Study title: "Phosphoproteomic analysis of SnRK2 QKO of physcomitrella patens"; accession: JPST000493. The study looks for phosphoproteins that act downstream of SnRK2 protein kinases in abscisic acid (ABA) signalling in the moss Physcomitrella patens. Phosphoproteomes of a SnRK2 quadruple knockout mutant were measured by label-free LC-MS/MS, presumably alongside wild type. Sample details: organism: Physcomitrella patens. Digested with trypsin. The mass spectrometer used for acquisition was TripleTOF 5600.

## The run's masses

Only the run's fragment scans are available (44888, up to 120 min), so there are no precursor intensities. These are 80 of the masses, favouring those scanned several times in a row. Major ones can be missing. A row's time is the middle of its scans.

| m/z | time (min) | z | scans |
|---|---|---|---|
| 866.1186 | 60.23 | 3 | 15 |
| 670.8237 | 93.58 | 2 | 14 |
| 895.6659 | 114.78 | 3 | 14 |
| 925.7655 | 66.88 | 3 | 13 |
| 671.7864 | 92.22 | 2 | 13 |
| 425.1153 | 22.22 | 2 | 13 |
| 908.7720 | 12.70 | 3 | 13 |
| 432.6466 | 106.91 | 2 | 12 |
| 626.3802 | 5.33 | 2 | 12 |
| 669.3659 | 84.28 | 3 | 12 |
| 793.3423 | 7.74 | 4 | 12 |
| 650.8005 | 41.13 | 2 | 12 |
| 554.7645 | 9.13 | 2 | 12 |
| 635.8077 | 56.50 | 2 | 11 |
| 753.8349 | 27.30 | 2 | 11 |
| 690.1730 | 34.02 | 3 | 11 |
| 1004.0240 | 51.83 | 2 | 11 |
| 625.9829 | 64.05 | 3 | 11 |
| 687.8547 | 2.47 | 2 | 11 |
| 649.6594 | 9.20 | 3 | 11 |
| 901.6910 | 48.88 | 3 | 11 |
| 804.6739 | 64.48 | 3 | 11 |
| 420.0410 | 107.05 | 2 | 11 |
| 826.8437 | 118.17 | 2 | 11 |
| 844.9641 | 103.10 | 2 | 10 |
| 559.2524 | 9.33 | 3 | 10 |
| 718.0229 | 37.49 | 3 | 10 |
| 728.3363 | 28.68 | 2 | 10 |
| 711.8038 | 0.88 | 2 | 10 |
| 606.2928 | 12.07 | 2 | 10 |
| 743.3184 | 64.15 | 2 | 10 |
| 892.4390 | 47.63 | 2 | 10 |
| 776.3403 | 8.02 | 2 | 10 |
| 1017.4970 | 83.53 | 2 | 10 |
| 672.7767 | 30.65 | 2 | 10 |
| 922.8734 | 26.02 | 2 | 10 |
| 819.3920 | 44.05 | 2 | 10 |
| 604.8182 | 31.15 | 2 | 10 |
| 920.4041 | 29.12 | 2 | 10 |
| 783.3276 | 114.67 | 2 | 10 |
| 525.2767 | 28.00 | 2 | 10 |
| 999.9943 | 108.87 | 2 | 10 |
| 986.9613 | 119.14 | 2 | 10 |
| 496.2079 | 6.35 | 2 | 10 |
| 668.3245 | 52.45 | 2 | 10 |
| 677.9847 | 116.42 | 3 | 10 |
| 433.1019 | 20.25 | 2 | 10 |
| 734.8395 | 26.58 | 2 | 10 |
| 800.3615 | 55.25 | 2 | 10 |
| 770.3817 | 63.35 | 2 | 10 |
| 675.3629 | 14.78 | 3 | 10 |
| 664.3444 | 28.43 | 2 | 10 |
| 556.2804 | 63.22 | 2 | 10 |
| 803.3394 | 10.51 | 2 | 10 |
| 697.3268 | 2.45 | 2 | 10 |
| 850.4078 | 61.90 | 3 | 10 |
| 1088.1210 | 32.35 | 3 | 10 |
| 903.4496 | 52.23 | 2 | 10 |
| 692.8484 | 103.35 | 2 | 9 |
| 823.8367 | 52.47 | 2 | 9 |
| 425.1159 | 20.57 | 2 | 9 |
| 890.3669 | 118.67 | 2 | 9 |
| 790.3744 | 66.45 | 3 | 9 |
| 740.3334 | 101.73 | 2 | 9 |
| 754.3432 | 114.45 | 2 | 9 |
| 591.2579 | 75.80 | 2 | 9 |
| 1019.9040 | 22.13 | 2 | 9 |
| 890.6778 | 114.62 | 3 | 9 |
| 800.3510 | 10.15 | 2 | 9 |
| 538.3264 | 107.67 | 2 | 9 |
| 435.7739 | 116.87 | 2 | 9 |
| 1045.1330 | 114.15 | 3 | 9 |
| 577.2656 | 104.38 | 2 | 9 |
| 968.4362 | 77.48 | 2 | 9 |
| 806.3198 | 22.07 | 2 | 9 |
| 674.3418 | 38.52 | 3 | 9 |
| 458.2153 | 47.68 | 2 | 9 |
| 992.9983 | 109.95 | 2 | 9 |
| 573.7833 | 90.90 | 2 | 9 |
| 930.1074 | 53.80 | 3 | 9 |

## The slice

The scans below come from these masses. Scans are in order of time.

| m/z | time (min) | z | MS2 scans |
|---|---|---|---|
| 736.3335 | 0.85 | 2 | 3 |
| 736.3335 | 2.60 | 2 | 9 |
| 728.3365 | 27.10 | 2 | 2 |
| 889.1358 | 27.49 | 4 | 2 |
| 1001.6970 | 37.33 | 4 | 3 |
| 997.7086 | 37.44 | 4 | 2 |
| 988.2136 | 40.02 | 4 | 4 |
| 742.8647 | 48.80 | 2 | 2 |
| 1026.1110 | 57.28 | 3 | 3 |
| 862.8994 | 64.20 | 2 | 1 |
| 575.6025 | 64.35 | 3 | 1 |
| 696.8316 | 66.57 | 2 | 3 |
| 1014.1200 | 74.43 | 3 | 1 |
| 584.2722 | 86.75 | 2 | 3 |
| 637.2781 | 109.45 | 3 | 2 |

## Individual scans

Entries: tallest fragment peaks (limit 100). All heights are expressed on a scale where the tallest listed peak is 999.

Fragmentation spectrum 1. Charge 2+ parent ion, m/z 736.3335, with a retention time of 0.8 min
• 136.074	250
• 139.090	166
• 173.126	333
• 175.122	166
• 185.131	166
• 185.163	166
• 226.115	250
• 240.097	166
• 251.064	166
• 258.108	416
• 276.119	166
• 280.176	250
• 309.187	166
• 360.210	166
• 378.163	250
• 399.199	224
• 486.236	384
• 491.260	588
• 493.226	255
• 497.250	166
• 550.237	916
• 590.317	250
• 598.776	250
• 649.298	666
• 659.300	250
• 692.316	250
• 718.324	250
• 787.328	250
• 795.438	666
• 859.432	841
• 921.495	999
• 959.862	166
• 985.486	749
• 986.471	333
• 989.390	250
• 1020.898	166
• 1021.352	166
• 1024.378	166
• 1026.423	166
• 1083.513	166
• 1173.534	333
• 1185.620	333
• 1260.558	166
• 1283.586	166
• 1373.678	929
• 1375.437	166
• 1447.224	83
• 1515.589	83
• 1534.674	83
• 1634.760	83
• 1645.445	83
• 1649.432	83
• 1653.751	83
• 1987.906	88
Fragment ions: 175.122 y1 | 258.108 b3-H2O | 276.119 b3 | 493.226 y4 | 550.237 y5 | 598.776 y11 2+ | 649.298 y6 | 859.432 y8 | 985.486 y10-H3PO4 | 1185.620 y12-H3PO4 | 1283.586 y12
Candidates:
1. STSLGS(ph)PIVGGM(ox)NR	0.99

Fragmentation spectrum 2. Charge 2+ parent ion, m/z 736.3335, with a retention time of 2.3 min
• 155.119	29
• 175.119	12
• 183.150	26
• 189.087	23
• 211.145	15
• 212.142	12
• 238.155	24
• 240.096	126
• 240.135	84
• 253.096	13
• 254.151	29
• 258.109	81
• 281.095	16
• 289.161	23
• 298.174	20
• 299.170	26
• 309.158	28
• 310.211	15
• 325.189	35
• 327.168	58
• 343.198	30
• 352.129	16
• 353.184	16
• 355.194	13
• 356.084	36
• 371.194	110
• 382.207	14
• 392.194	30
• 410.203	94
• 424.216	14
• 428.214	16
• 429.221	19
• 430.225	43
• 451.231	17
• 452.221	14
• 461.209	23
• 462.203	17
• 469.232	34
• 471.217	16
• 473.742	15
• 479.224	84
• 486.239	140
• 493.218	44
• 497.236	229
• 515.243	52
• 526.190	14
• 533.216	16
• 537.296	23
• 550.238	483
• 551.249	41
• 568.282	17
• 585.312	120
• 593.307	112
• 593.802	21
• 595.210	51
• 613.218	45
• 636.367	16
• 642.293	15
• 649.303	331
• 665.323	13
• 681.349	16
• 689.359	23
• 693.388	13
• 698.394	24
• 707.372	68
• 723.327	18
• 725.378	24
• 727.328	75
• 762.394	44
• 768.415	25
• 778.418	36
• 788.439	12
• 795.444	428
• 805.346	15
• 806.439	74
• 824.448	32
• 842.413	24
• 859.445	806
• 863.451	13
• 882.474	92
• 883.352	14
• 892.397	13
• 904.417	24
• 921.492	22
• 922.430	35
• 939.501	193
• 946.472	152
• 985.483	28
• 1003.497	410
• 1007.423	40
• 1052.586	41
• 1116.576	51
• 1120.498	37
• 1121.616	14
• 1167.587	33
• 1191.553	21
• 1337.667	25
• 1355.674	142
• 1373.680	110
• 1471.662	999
Same precursor as scan 1. A modification may sit on another residue here, which would move the fragments between the two sites. Shared peaks include scan 1's y1, y4, y5, y6 and y8.
Fragment ions: 175.119 y1 | 183.150 int. PI-CO | 189.087 b2 | 211.145 int. PI | 258.109 b3-H3PO4 | 289.161 y2 | 298.174 int. SPI | 310.211 int. PIV | 356.084 b3 | 371.194 b4-H3PO4 | 428.214 b5-H3PO4 | 429.221 y4-CH4SO | 430.225 y8 2+ | 473.742 y9 2+ | 486.239 y5-CH4SO | 493.218 y4 | 515.243 b6-H3PO4 | 526.190 b5 | 533.216 y5-NH3 | 550.238 y5 | 585.312 y6-CH4SO | 593.307 y12-H3PO4 2+ | 595.210 b6-H2O | 613.218 b6 | 642.293 y12 2+ | 649.303 y6 | 698.394 y7-CH4SO | 725.378 b8-H3PO4 | 727.328 parent-H2O 2+ | 762.394 y7 | 795.444 y8-CH4SO | 805.346 b8-H2O | 824.448 b9-H3PO4 | 842.413 y8-NH3 | 859.445 y8 | 882.474 y9-CH4SO | 904.417 b9-H2O | 922.430 b9 | 939.501 y10-CH4SO | 946.472 y9 | 985.483 y10-H2O | 1003.497 y10 | 1052.586 y11-CH4SO | 1116.576 y11 | 1471.662 parent
Candidates:
1. STS(ph)LGSPIVGGM(ox)NR	0.98

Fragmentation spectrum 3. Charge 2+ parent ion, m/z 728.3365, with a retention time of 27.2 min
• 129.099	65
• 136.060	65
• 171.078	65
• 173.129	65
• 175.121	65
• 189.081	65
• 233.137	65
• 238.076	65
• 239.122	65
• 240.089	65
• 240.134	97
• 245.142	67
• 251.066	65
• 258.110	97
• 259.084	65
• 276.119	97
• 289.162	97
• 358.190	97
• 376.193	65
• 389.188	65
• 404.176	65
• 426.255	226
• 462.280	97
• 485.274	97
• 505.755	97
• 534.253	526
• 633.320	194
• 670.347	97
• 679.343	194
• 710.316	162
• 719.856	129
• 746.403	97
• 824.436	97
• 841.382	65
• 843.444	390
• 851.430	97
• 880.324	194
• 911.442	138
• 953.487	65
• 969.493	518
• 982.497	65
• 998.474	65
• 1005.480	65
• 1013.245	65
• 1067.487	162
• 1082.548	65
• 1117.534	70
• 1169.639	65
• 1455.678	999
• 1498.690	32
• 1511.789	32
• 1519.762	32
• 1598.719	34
Relative to scan 1, the neutral mass is about 15.99 Da lighter. Recurring here: that scan's b3 and y1. Shifted by that mass: scan 1's y5 to 534.253, y8 to 843.444.
Fragment ions: 171.078 b2-H2O | 175.121 y1 | 258.110 b3-H2O | 276.119 b3 | 289.162 y2 | 534.253 y5 | 633.320 y6 | 679.343 parent-H3PO4 2+ | 746.403 y7 | 824.436 b9-H3PO4 | 843.444 y8 | 969.493 y10-H3PO4 | 1067.487 y10 | 1169.639 y12-H3PO4 | 1455.678 parent
Candidates:
1. STSLGS(ph)PIVGGMNR	0.99

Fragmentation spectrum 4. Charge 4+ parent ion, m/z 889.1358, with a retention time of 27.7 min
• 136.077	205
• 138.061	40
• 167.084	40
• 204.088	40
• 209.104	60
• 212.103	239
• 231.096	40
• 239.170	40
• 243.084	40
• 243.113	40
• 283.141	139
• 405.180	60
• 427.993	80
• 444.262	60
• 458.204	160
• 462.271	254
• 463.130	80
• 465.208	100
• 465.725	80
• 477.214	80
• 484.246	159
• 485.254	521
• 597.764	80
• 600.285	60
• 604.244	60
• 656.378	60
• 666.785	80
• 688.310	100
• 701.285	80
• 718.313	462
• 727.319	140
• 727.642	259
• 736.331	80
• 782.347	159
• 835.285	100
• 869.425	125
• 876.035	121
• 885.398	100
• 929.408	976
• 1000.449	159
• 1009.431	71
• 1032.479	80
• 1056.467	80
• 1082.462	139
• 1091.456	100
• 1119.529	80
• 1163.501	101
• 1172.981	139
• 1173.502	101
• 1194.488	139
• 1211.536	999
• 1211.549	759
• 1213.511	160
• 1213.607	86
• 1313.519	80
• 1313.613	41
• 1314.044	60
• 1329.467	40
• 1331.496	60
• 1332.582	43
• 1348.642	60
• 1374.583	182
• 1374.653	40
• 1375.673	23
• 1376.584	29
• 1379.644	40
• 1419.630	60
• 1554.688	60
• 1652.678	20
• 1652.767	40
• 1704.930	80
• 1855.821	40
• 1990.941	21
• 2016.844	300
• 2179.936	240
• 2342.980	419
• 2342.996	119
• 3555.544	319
Fragment ions: 136.077 imm. Y | 209.104 b2 | 212.103 int. NP | 283.141 int. PNA | 458.204 y4 | 463.130 b4 | 465.208 y8 2+ | 597.764 y11-NH3 2+ | 604.244 y5-NH3 | 701.285 y6-NH3 | 718.313 y6 | 727.319 b21 3+ | 869.425 b9-H3PO4 | 929.408 y8 | 1000.449 y9 | 1119.529 b11-H3PO4 | 1163.501 b22-NH3 2+ | 1211.536 b23-H2O 2+ | 1211.549 y11 | 1313.519 b12-H2O | 1374.583 y12 | 2016.844 b20 | 2179.936 b21 | 2342.980 b22
Candidates:
1. AHSS(ph)PPRGPSYNPSTGGTANYYPNAPNPYTSNH	0.55
2. AHS(ph)SPPRGPSYNPSTGGTANYYPNAPNPYTSNH	0.25
Too few site-determining ions to place the modification firmly.

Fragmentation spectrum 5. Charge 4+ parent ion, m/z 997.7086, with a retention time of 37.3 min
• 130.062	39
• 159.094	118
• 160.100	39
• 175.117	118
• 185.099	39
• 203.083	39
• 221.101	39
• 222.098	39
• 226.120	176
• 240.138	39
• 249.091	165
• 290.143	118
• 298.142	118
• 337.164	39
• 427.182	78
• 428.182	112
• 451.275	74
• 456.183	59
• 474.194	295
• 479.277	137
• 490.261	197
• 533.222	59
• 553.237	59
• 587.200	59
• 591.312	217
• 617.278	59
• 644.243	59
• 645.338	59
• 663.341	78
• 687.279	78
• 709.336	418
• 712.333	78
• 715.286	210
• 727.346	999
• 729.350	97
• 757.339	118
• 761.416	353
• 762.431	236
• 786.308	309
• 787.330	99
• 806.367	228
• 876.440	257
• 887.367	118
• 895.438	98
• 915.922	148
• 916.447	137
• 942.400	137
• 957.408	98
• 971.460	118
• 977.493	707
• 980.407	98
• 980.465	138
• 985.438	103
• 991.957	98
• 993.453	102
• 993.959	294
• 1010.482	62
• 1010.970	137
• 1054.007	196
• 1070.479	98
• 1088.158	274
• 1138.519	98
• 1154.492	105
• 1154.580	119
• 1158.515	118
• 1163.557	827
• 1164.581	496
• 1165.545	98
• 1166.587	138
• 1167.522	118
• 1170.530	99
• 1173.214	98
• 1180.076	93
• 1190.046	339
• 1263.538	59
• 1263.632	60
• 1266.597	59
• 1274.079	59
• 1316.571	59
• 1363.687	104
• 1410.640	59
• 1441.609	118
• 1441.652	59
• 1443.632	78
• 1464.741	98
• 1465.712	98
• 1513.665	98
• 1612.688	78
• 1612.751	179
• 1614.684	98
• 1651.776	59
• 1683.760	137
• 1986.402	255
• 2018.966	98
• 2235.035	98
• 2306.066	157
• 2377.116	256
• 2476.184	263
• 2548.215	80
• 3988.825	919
Fragment ions: -
Candidates: unidentified

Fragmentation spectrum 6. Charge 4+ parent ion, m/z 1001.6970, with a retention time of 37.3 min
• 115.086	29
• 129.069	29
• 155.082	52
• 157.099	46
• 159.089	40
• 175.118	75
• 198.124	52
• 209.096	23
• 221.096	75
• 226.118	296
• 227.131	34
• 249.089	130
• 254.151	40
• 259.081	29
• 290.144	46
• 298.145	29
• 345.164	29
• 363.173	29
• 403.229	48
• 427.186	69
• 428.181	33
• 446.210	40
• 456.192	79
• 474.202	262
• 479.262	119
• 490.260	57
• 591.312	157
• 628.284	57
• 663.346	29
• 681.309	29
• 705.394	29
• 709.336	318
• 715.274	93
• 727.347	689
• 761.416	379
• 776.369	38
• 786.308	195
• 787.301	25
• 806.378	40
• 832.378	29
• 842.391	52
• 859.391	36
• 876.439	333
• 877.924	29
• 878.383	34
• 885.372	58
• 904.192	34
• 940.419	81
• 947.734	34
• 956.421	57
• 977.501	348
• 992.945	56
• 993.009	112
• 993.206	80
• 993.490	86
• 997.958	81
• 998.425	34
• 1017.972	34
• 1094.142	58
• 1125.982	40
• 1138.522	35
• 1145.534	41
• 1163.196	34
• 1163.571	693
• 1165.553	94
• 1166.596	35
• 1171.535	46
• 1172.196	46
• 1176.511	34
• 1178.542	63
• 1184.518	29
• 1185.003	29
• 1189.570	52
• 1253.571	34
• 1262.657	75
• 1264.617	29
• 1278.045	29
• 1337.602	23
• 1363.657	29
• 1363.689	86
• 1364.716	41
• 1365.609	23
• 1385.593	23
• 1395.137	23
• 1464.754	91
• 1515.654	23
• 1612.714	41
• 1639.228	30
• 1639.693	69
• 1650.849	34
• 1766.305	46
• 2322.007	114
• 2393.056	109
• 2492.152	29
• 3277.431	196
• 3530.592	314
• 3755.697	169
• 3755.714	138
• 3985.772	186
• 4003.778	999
Fragment ions: 155.082 int. PG | 157.099 int. GV | 159.089 imm. W | 175.118 y1 | 198.124 int. PQ-CO | 221.096 a2 | 226.118 int. PQ | 249.089 b2 | 254.151 int. PGV | 290.144 y2 | 403.229 y3 | 427.186 int. PAEE | 446.210 a4 | 456.192 b4-H2O | 474.202 b4 | 479.262 int. PQPGV | 490.260 y4 | 591.312 y5 | 628.284 b6 | 663.346 b7-CH4SO | 709.336 b7-H2O | 727.347 b7 | 761.416 y7 | 806.378 b8-H2O | 876.439 y8 | 977.501 y9 | 1125.982 y20 2+ | 1163.571 y10 | 1262.657 y11 | 1337.602 y26-NH3 2+ | 1363.689 y12 | 1464.754 y13 | 1639.228 y31 2+ | 2322.007 y21 | 2393.056 y22 | 2492.152 y23 | 3277.431 y31 | 3530.592 y34 | 3755.697 y36 | 4003.778 parent
Candidates:
1. M(ox)TPQPGVPAEEC(cam)GAAVAAESSTGTWTTVWTDGLTSLDR plus a calcium ion in place of two protons (+37.947 Da), site not determined	0.90

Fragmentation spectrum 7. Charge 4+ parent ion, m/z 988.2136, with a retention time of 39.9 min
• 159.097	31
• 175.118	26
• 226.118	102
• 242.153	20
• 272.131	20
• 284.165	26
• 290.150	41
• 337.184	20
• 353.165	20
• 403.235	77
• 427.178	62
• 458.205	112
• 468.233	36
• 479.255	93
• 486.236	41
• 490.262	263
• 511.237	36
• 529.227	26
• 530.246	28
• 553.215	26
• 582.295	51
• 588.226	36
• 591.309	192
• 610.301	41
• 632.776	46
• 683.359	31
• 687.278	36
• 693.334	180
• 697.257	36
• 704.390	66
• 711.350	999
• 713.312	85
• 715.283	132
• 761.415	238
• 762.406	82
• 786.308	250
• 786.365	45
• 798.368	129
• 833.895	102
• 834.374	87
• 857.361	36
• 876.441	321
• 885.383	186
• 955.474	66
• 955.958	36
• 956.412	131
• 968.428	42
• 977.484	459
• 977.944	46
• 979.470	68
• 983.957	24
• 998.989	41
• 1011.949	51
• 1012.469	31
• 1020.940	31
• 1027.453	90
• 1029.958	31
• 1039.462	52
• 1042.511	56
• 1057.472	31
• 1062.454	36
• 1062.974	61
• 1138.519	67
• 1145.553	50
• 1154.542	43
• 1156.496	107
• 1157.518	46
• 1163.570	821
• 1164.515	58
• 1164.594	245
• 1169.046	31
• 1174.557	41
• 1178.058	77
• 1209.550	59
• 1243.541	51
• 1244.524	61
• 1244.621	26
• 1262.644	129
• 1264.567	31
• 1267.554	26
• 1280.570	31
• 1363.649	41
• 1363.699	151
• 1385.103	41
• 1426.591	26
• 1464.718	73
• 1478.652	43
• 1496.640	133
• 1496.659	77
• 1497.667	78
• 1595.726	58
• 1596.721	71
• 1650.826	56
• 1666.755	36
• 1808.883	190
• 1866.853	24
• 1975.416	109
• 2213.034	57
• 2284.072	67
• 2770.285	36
Against scan 6, this peptide measures about 53.93 Da lighter. Recurring here: that scan's y4, y5, y7, y8, y9, y10, y11 and y12.
Fragment ions: 175.118 y1 | 226.118 int. PQ | 272.131 y2-H2O | 290.150 y2 | 403.235 y3 | 458.205 b4 | 490.262 y4 | 582.295 y10 2+ | 591.309 y5 | 683.359 a7 | 693.334 b7-H2O | 704.390 y6 | 711.350 b7 | 761.415 y7 | 876.441 y8 | 955.474 y17 2+ | 977.484 y9 | 983.957 parent-NH3 4+ | 998.989 y18 2+ | 1042.511 y19 2+ | 1145.553 y10-H2O | 1163.570 y10 | 1169.046 y22-H2O 2+ | 1178.058 y22 2+ | 1244.621 y11-H2O | 1262.644 y11 | 1363.699 y12 | 1464.718 y13 | 1478.652 b15-H2O | 1496.659 b15 | 1497.667 b15 isotope | 1595.726 b16 | 1596.721 b16 isotope | 1650.826 y14 | 1666.755 b17 | 1808.883 y16 | 1866.853 b19 | 1975.416 parent 2+ | 2213.034 y20 | 2284.072 y21 | 2770.285 b28-NH3
Candidates:
1. MTPQPGVPAEEC(cam)GAAVAAESSTGTWTTVWTDGLTSLDR	0.99

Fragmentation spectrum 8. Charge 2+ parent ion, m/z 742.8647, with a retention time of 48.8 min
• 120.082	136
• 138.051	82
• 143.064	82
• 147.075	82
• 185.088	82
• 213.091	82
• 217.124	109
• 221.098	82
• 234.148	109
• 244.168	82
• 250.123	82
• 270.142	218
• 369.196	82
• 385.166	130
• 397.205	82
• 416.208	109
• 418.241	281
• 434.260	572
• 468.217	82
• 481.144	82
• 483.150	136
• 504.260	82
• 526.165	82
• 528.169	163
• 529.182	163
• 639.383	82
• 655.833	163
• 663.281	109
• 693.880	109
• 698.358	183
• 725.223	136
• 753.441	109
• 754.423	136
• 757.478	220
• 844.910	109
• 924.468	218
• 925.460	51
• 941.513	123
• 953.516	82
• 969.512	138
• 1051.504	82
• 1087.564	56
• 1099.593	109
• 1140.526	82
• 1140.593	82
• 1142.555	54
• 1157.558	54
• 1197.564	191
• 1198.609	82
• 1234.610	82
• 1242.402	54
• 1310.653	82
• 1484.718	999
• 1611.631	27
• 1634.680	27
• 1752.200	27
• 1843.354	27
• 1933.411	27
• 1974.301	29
Fragment ions: 147.075 a2 | 234.148 y2 | 270.142 b3-H2O | 434.260 y4 | 655.833 y12 2+ | 693.880 parent-H3PO4 2+ | 757.478 y7 | 924.468 y8 | 1099.593 y11-H3PO4 | 1140.526 y10 | 1197.564 y11 | 1310.653 y12 | 1484.718 parent
Candidates:
1. SSLGSES(ph)PLISISK	0.40
2. SSLGSES(ph)PLISLSK	0.40
The sequence fits with Ile and with Leu.

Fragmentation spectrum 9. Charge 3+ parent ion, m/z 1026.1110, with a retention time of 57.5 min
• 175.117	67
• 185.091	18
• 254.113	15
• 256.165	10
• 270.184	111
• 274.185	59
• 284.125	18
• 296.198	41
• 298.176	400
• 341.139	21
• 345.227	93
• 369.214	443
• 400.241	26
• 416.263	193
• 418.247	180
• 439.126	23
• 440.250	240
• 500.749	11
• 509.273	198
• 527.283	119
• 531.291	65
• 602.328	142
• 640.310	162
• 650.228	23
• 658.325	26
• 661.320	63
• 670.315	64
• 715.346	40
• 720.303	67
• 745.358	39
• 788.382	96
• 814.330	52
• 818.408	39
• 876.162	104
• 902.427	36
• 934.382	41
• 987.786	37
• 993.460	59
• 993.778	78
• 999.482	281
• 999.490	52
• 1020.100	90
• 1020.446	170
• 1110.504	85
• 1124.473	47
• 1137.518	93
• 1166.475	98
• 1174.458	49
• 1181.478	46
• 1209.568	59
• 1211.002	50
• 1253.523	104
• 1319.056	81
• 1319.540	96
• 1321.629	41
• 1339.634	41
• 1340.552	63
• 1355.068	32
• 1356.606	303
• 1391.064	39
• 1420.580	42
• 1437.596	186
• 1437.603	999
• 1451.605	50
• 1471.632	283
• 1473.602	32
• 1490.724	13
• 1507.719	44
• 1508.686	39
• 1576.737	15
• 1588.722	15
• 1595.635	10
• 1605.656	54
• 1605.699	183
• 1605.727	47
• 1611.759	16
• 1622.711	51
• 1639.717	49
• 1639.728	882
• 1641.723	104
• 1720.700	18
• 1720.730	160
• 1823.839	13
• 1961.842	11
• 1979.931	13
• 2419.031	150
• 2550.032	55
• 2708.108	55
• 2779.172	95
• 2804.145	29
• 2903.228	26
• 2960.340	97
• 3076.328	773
Fragment ions: 175.117 y1 | 185.091 b2 | 256.165 int. AIA | 270.184 a3 | 274.185 y2 | 284.125 int. DPA | 298.176 b3 | 345.227 y3 | 369.214 b4 | 416.263 y4 | 439.126 int. PSSS(ph) | 440.250 b5 | 509.273 b6-H2O | 527.283 b6 | 531.291 y5 | 602.328 y6 | 640.310 b7-H2O | 658.325 b7 | 670.315 y14-H3PO4 2+ | 715.346 b8 | 788.382 y8 | 902.427 y9 | 934.382 y18 2+ | 993.460 parent-H3PO4 3+ | 999.482 y10 | 1020.100 parent-H2O 3+ | 1020.446 parent-NH3 3+ | 1110.504 b12 | 1124.473 y22 2+ | 1166.475 y11 | 1181.478 y23 2+ | 1209.568 b13 | 1253.523 y12 | 1319.056 y26 2+ | 1339.634 y14-H3PO4 | 1340.552 y13 | 1356.606 b14 | 1420.580 y14-NH3 | 1437.603 y14 | 1451.605 b30 2+ | 1471.632 b15 | 1473.602 y30-NH3 2+ | 1507.719 y16-H3PO4 | 1605.699 y16 | 1622.711 b17-NH3 | 1639.717 b17 | 1720.730 y17 | 1823.839 b19 | 2419.031 y24 | 2550.032 y25 | 2708.108 y27 | 2779.172 y28 | 3076.328 parent
Candidates:
1. (ac)-AAIAASMGNGSHVM(ox)DPAPSSS(ph)PNGEADAAVR	0.95

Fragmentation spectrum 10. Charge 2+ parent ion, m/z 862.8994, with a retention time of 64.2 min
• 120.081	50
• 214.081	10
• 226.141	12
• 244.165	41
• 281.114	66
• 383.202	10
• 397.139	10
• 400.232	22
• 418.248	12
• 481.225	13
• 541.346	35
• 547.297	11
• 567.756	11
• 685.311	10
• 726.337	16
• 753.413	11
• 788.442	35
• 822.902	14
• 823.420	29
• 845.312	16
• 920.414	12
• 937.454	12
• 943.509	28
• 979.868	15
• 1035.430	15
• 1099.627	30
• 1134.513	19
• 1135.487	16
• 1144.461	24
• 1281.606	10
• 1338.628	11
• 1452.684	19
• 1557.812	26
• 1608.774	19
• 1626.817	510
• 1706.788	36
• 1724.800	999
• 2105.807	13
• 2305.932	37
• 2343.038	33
Fragment ions: 120.081 imm. F | 214.081 b3-H3PO4 | 383.202 y4-NH3 | 400.232 y4 | 547.297 y5 | 943.509 y8 | 1099.627 y9 | 1452.684 b15-H3PO4 | 1557.812 y15 | 1724.800 parent
Candidates:
1. S(ph)SGAGADRPLWFPGAR	0.85
2. SS(ph)GAGADRPLWFPGAR	0.05
Too few site-determining ions to place the modification firmly.

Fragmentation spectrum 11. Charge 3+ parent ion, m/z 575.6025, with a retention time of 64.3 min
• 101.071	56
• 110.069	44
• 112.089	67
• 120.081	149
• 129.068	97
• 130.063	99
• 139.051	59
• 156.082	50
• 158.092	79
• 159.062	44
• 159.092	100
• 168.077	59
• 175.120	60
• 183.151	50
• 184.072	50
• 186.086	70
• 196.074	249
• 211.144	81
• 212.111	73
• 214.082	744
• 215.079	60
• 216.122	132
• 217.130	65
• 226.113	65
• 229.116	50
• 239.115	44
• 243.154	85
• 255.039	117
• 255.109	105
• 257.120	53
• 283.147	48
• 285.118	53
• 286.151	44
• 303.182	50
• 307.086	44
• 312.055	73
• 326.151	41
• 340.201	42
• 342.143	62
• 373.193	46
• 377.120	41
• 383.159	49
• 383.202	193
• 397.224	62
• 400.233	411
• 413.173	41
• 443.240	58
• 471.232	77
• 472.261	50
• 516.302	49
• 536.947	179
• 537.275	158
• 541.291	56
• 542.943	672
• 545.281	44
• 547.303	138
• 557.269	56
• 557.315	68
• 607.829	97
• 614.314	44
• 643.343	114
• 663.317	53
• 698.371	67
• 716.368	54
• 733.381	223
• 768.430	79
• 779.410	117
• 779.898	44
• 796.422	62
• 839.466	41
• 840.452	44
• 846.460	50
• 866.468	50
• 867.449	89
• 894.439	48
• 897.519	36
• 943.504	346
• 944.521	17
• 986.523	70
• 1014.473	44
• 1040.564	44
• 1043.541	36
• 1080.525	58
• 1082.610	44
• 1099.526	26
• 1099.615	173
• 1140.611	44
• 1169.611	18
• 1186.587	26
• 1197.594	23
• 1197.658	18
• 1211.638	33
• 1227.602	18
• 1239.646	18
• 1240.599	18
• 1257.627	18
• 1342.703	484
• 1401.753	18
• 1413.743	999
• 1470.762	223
Same neutral mass as scan 10, at another charge and at about the same time. Shared peaks include that scan's y4, y5, y8 and y9.
Fragment ions: 120.081 imm. F | 158.092 y1-NH3 | 159.092 imm. W | 175.120 y1 | 183.151 int. PL-CO | 186.086 int. GAG | 211.144 int. PL | 214.082 b3-H3PO4 | 255.039 b2 | 285.118 b4-H3PO4 | 286.151 y3-NH3 | 303.182 y3 | 312.055 b3 | 342.143 b5-H3PO4 | 383.202 y4-NH3 | 397.224 int. PLW | 400.233 y4 | 413.173 b6-H3PO4 | 472.261 y8 2+ | 542.943 parent-H3PO4 3+ | 547.303 y5 | 607.829 y10 2+ | 643.343 y11 2+ | 698.371 y13-H2O 2+ | 733.381 y6 | 779.410 y15 2+ | 846.460 y7 | 894.439 b10-H3PO4 | 943.504 y8 | 1080.525 b11-H3PO4 | 1082.610 y9-NH3 | 1099.615 y9 | 1197.594 y10-NH3 | 1227.602 b12-H3PO4 | 1342.703 y12 | 1413.743 y13 | 1470.762 y14
Candidates:
1. S(ph)SGAGADRPLWFPGAR	0.65
2. SS(ph)GAGADRPLWFPGAR	0.35
Too few site-determining ions to place the modification firmly.

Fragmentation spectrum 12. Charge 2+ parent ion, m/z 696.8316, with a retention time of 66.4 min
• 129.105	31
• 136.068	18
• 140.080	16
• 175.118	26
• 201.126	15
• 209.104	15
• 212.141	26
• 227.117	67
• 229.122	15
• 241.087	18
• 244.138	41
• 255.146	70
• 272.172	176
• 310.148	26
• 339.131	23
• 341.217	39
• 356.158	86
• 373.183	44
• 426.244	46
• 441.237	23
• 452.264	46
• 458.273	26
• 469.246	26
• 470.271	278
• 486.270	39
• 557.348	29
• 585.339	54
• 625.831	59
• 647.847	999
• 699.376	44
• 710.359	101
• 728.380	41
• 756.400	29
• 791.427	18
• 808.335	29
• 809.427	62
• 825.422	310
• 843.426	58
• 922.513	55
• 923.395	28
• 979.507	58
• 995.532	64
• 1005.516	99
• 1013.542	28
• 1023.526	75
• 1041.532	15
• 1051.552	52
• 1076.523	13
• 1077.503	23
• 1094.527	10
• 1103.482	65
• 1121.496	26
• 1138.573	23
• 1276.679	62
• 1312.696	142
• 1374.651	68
Fragment ions: 175.118 y1 | 227.117 b2-NH3 | 244.138 b2 | 255.146 y2-NH3 | 272.172 y2 | 339.131 y6-NH3 2+ | 356.158 b3-NH3 | 373.183 b3 | 452.264 y4-H2O | 458.273 a4 | 469.246 b4-NH3 | 470.271 y4 | 486.270 b4 | 585.339 b5 | 647.847 parent-H3PO4 2+ | 699.376 b7 | 710.359 y8-H3PO4 | 756.400 b8 | 808.335 y8 | 809.427 y9-H3PO4 | 825.422 b9-H3PO4 | 922.513 y10-H3PO4 | 923.395 b9 | 1023.526 b11-H3PO4 | 1051.552 y11-H3PO4 | 1103.482 b11-H2O | 1121.496 b11
Candidates:
1. SRELVGGGS(ph)PTPR	0.90

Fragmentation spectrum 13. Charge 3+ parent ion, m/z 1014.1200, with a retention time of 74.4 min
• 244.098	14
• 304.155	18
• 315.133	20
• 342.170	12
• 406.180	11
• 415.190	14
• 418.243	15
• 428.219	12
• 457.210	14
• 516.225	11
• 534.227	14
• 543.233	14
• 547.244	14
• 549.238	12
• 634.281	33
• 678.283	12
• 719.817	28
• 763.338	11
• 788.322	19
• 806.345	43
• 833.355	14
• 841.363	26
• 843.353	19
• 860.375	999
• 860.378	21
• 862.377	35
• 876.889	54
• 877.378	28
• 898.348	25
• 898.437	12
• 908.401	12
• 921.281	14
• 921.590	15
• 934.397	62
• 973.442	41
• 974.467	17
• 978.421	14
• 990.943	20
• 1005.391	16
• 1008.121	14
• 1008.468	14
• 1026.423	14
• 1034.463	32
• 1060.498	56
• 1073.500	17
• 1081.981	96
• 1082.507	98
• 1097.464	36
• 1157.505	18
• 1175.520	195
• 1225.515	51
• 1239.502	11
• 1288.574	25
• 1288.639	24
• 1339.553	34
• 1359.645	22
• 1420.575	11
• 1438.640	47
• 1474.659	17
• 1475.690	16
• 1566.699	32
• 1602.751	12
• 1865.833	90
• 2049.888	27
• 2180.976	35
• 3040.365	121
Fragment ions: 315.133 int. QDA | 415.190 y3-H2O | 428.219 int. QDAI | 534.227 b5 | 547.244 y4 | 634.281 y5 | 678.283 b7 | 788.322 b9-H2O | 806.345 b9 | 843.353 y7-NH3 | 860.375 y7 | 934.397 b10 | 973.442 y8 | 1008.121 parent-H2O 3+ | 1060.498 y9 | 1097.464 b11 | 1157.505 y10-H2O | 1175.520 y10 | 1225.515 b12 | 1339.553 b13 | 1359.645 y12 | 1438.640 b14 | 1474.659 y13 | 1566.699 b15 | 1602.751 y14 | 1865.833 b18 | 2049.888 b20-H2O | 2180.976 b21 | 3040.365 parent
Candidates:
1. TVGM(ox)EGSGAQYQNVQDAIDSIPESNEER	0.99

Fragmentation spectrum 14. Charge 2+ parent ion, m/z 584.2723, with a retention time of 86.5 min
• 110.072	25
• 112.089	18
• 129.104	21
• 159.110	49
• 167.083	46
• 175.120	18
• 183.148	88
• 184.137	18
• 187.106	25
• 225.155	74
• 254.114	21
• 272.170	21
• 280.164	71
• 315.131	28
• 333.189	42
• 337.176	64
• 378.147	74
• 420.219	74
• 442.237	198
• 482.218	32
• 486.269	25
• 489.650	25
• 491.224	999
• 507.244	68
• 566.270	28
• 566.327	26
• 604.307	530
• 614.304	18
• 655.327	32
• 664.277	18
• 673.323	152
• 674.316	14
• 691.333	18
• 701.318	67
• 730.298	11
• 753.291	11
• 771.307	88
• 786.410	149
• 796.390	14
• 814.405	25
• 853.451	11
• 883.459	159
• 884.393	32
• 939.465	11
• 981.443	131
Fragment ions: 159.110 a2 | 175.120 y1 | 187.106 b2 | 333.189 y3 | 420.219 y4 | 442.237 y9-H3PO4 2+ | 482.218 y9-H2O 2+ | 491.224 y9 2+ | 604.307 y6 | 673.323 y7-H3PO4 | 753.291 y7-H2O | 771.307 y7 | 786.410 y8-H3PO4 | 883.459 y9-H3PO4 | 884.393 y8 | 981.443 y9
Candidates:
1. SVPIS(ph)PSSASR	0.99

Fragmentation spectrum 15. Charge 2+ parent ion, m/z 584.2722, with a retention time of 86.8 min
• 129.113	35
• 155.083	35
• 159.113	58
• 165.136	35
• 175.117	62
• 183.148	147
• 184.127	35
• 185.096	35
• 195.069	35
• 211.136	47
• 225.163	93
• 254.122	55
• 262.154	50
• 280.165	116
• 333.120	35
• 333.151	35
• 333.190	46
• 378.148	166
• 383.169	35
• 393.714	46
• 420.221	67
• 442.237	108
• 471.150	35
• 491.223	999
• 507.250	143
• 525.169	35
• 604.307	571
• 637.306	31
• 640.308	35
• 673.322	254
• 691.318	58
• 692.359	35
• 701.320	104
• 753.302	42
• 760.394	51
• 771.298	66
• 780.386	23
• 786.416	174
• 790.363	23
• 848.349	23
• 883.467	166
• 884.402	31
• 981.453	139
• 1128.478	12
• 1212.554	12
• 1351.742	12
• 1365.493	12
Same precursor as scan 14 and at about the same time. The peaks in common include that scan's y1, y3, y4, y6, y7, y8, y9 and y9 2+.
Fragment ions: 129.113 imm. R | 159.113 a2 | 175.117 y1 | 262.154 y2 | 333.190 y3 | 393.714 y8-H3PO4 2+ | 420.221 y4 | 442.237 y9-H3PO4 2+ | 491.223 y9 2+ | 507.250 y5 | 604.307 y6 | 673.322 y7-H3PO4 | 753.302 y7-H2O | 771.298 y7 | 786.416 y8-H3PO4 | 883.467 y9-H3PO4 | 884.402 y8 | 981.453 y9
Candidates:
1. SVPIS(ph)PSSASR	0.99

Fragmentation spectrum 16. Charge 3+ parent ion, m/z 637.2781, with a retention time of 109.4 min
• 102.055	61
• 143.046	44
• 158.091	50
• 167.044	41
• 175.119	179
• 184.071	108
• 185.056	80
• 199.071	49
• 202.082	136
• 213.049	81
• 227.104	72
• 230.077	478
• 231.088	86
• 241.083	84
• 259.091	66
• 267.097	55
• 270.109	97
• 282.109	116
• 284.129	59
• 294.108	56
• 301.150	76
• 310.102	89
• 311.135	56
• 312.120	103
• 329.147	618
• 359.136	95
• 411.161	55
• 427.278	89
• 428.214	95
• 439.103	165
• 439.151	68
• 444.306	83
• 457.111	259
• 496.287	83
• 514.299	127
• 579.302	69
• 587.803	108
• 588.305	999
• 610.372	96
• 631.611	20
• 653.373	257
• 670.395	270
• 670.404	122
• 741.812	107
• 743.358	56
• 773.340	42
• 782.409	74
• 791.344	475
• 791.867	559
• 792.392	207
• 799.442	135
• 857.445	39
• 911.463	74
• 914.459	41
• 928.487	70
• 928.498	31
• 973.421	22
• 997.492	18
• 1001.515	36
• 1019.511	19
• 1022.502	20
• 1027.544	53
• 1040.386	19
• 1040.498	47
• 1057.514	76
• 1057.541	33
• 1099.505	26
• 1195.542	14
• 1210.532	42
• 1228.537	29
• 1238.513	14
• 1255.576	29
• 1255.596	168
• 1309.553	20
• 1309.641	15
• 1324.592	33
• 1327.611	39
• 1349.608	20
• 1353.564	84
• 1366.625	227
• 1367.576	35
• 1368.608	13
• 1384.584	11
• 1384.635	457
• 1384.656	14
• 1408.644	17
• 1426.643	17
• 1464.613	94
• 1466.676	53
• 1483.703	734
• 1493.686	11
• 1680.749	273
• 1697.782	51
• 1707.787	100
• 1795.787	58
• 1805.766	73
Fragment ions: 102.055 imm. E | 158.091 y1-NH3 | 175.119 y1 | 202.082 a2 | 213.049 b2-NH3 | 227.104 int. EP | 230.077 b2 | 241.083 int. EE-H2O | 259.091 int. EE | 301.150 a3 | 311.135 b3-H2O | 312.120 b3-NH3 | 329.147 b3 | 427.278 y3-NH3 | 428.214 b4 | 444.306 y3 | 496.287 int. PEIR | 631.611 parent-NH3 3+ | 653.373 y5-NH3 | 670.395 y5 | 741.812 y11 2+ | 782.409 y6-NH3 | 791.344 y12 2+ | 799.442 y6 | 911.463 y7-NH3 | 928.487 y7 | 1040.498 y8-NH3 | 1057.514 y8 | 1255.596 y10-H3PO4 | 1353.564 y10 | 1384.635 y11-H3PO4 | 1464.613 y11-H2O | 1483.703 y12-H3PO4 | 1680.749 y13 | 1697.782 y14-H3PO4 | 1795.787 y14
Candidates:
1. NDVVES(ph)EEEEPEIRR	0.99

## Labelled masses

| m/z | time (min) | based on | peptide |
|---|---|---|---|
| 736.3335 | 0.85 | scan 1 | STSLGS(ph)PIVGGM(ox)NR |
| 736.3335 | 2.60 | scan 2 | STS(ph)LGSPIVGGM(ox)NR |
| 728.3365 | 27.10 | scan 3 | STSLGS(ph)PIVGGMNR |
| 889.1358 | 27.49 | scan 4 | AHSS(ph)PPRGPSYNPSTGGTANYYPNAPNPYTSNH (uncertain) |
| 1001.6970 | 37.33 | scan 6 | M(ox)TPQPGVPAEEC(cam)GAAVAAESSTGTWTTVWTDGLTSLDR, carrying a calcium ion in place of two protons (+37.947 Da) at an undetermined site |
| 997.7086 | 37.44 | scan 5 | not assigned |
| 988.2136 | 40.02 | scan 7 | MTPQPGVPAEEC(cam)GAAVAAESSTGTWTTVWTDGLTSLDR |
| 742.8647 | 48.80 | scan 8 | SSLGSES(ph)PLISISK (only a guess) |
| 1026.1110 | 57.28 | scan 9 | (ac)-AAIAASMGNGSHVM(ox)DPAPSSS(ph)PNGEADAAVR |
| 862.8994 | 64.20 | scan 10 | S(ph)SGAGADRPLWFPGAR (site uncertain) |
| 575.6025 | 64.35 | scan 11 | S(ph)SGAGADRPLWFPGAR (site uncertain) |
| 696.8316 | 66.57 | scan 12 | SRELVGGGS(ph)PTPR |
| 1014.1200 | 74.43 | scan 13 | TVGM(ox)EGSGAQYQNVQDAIDSIPESNEER |
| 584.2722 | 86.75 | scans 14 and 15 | SVPIS(ph)PSSASR |
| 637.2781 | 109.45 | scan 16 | NDVVES(ph)EEEEPEIRR |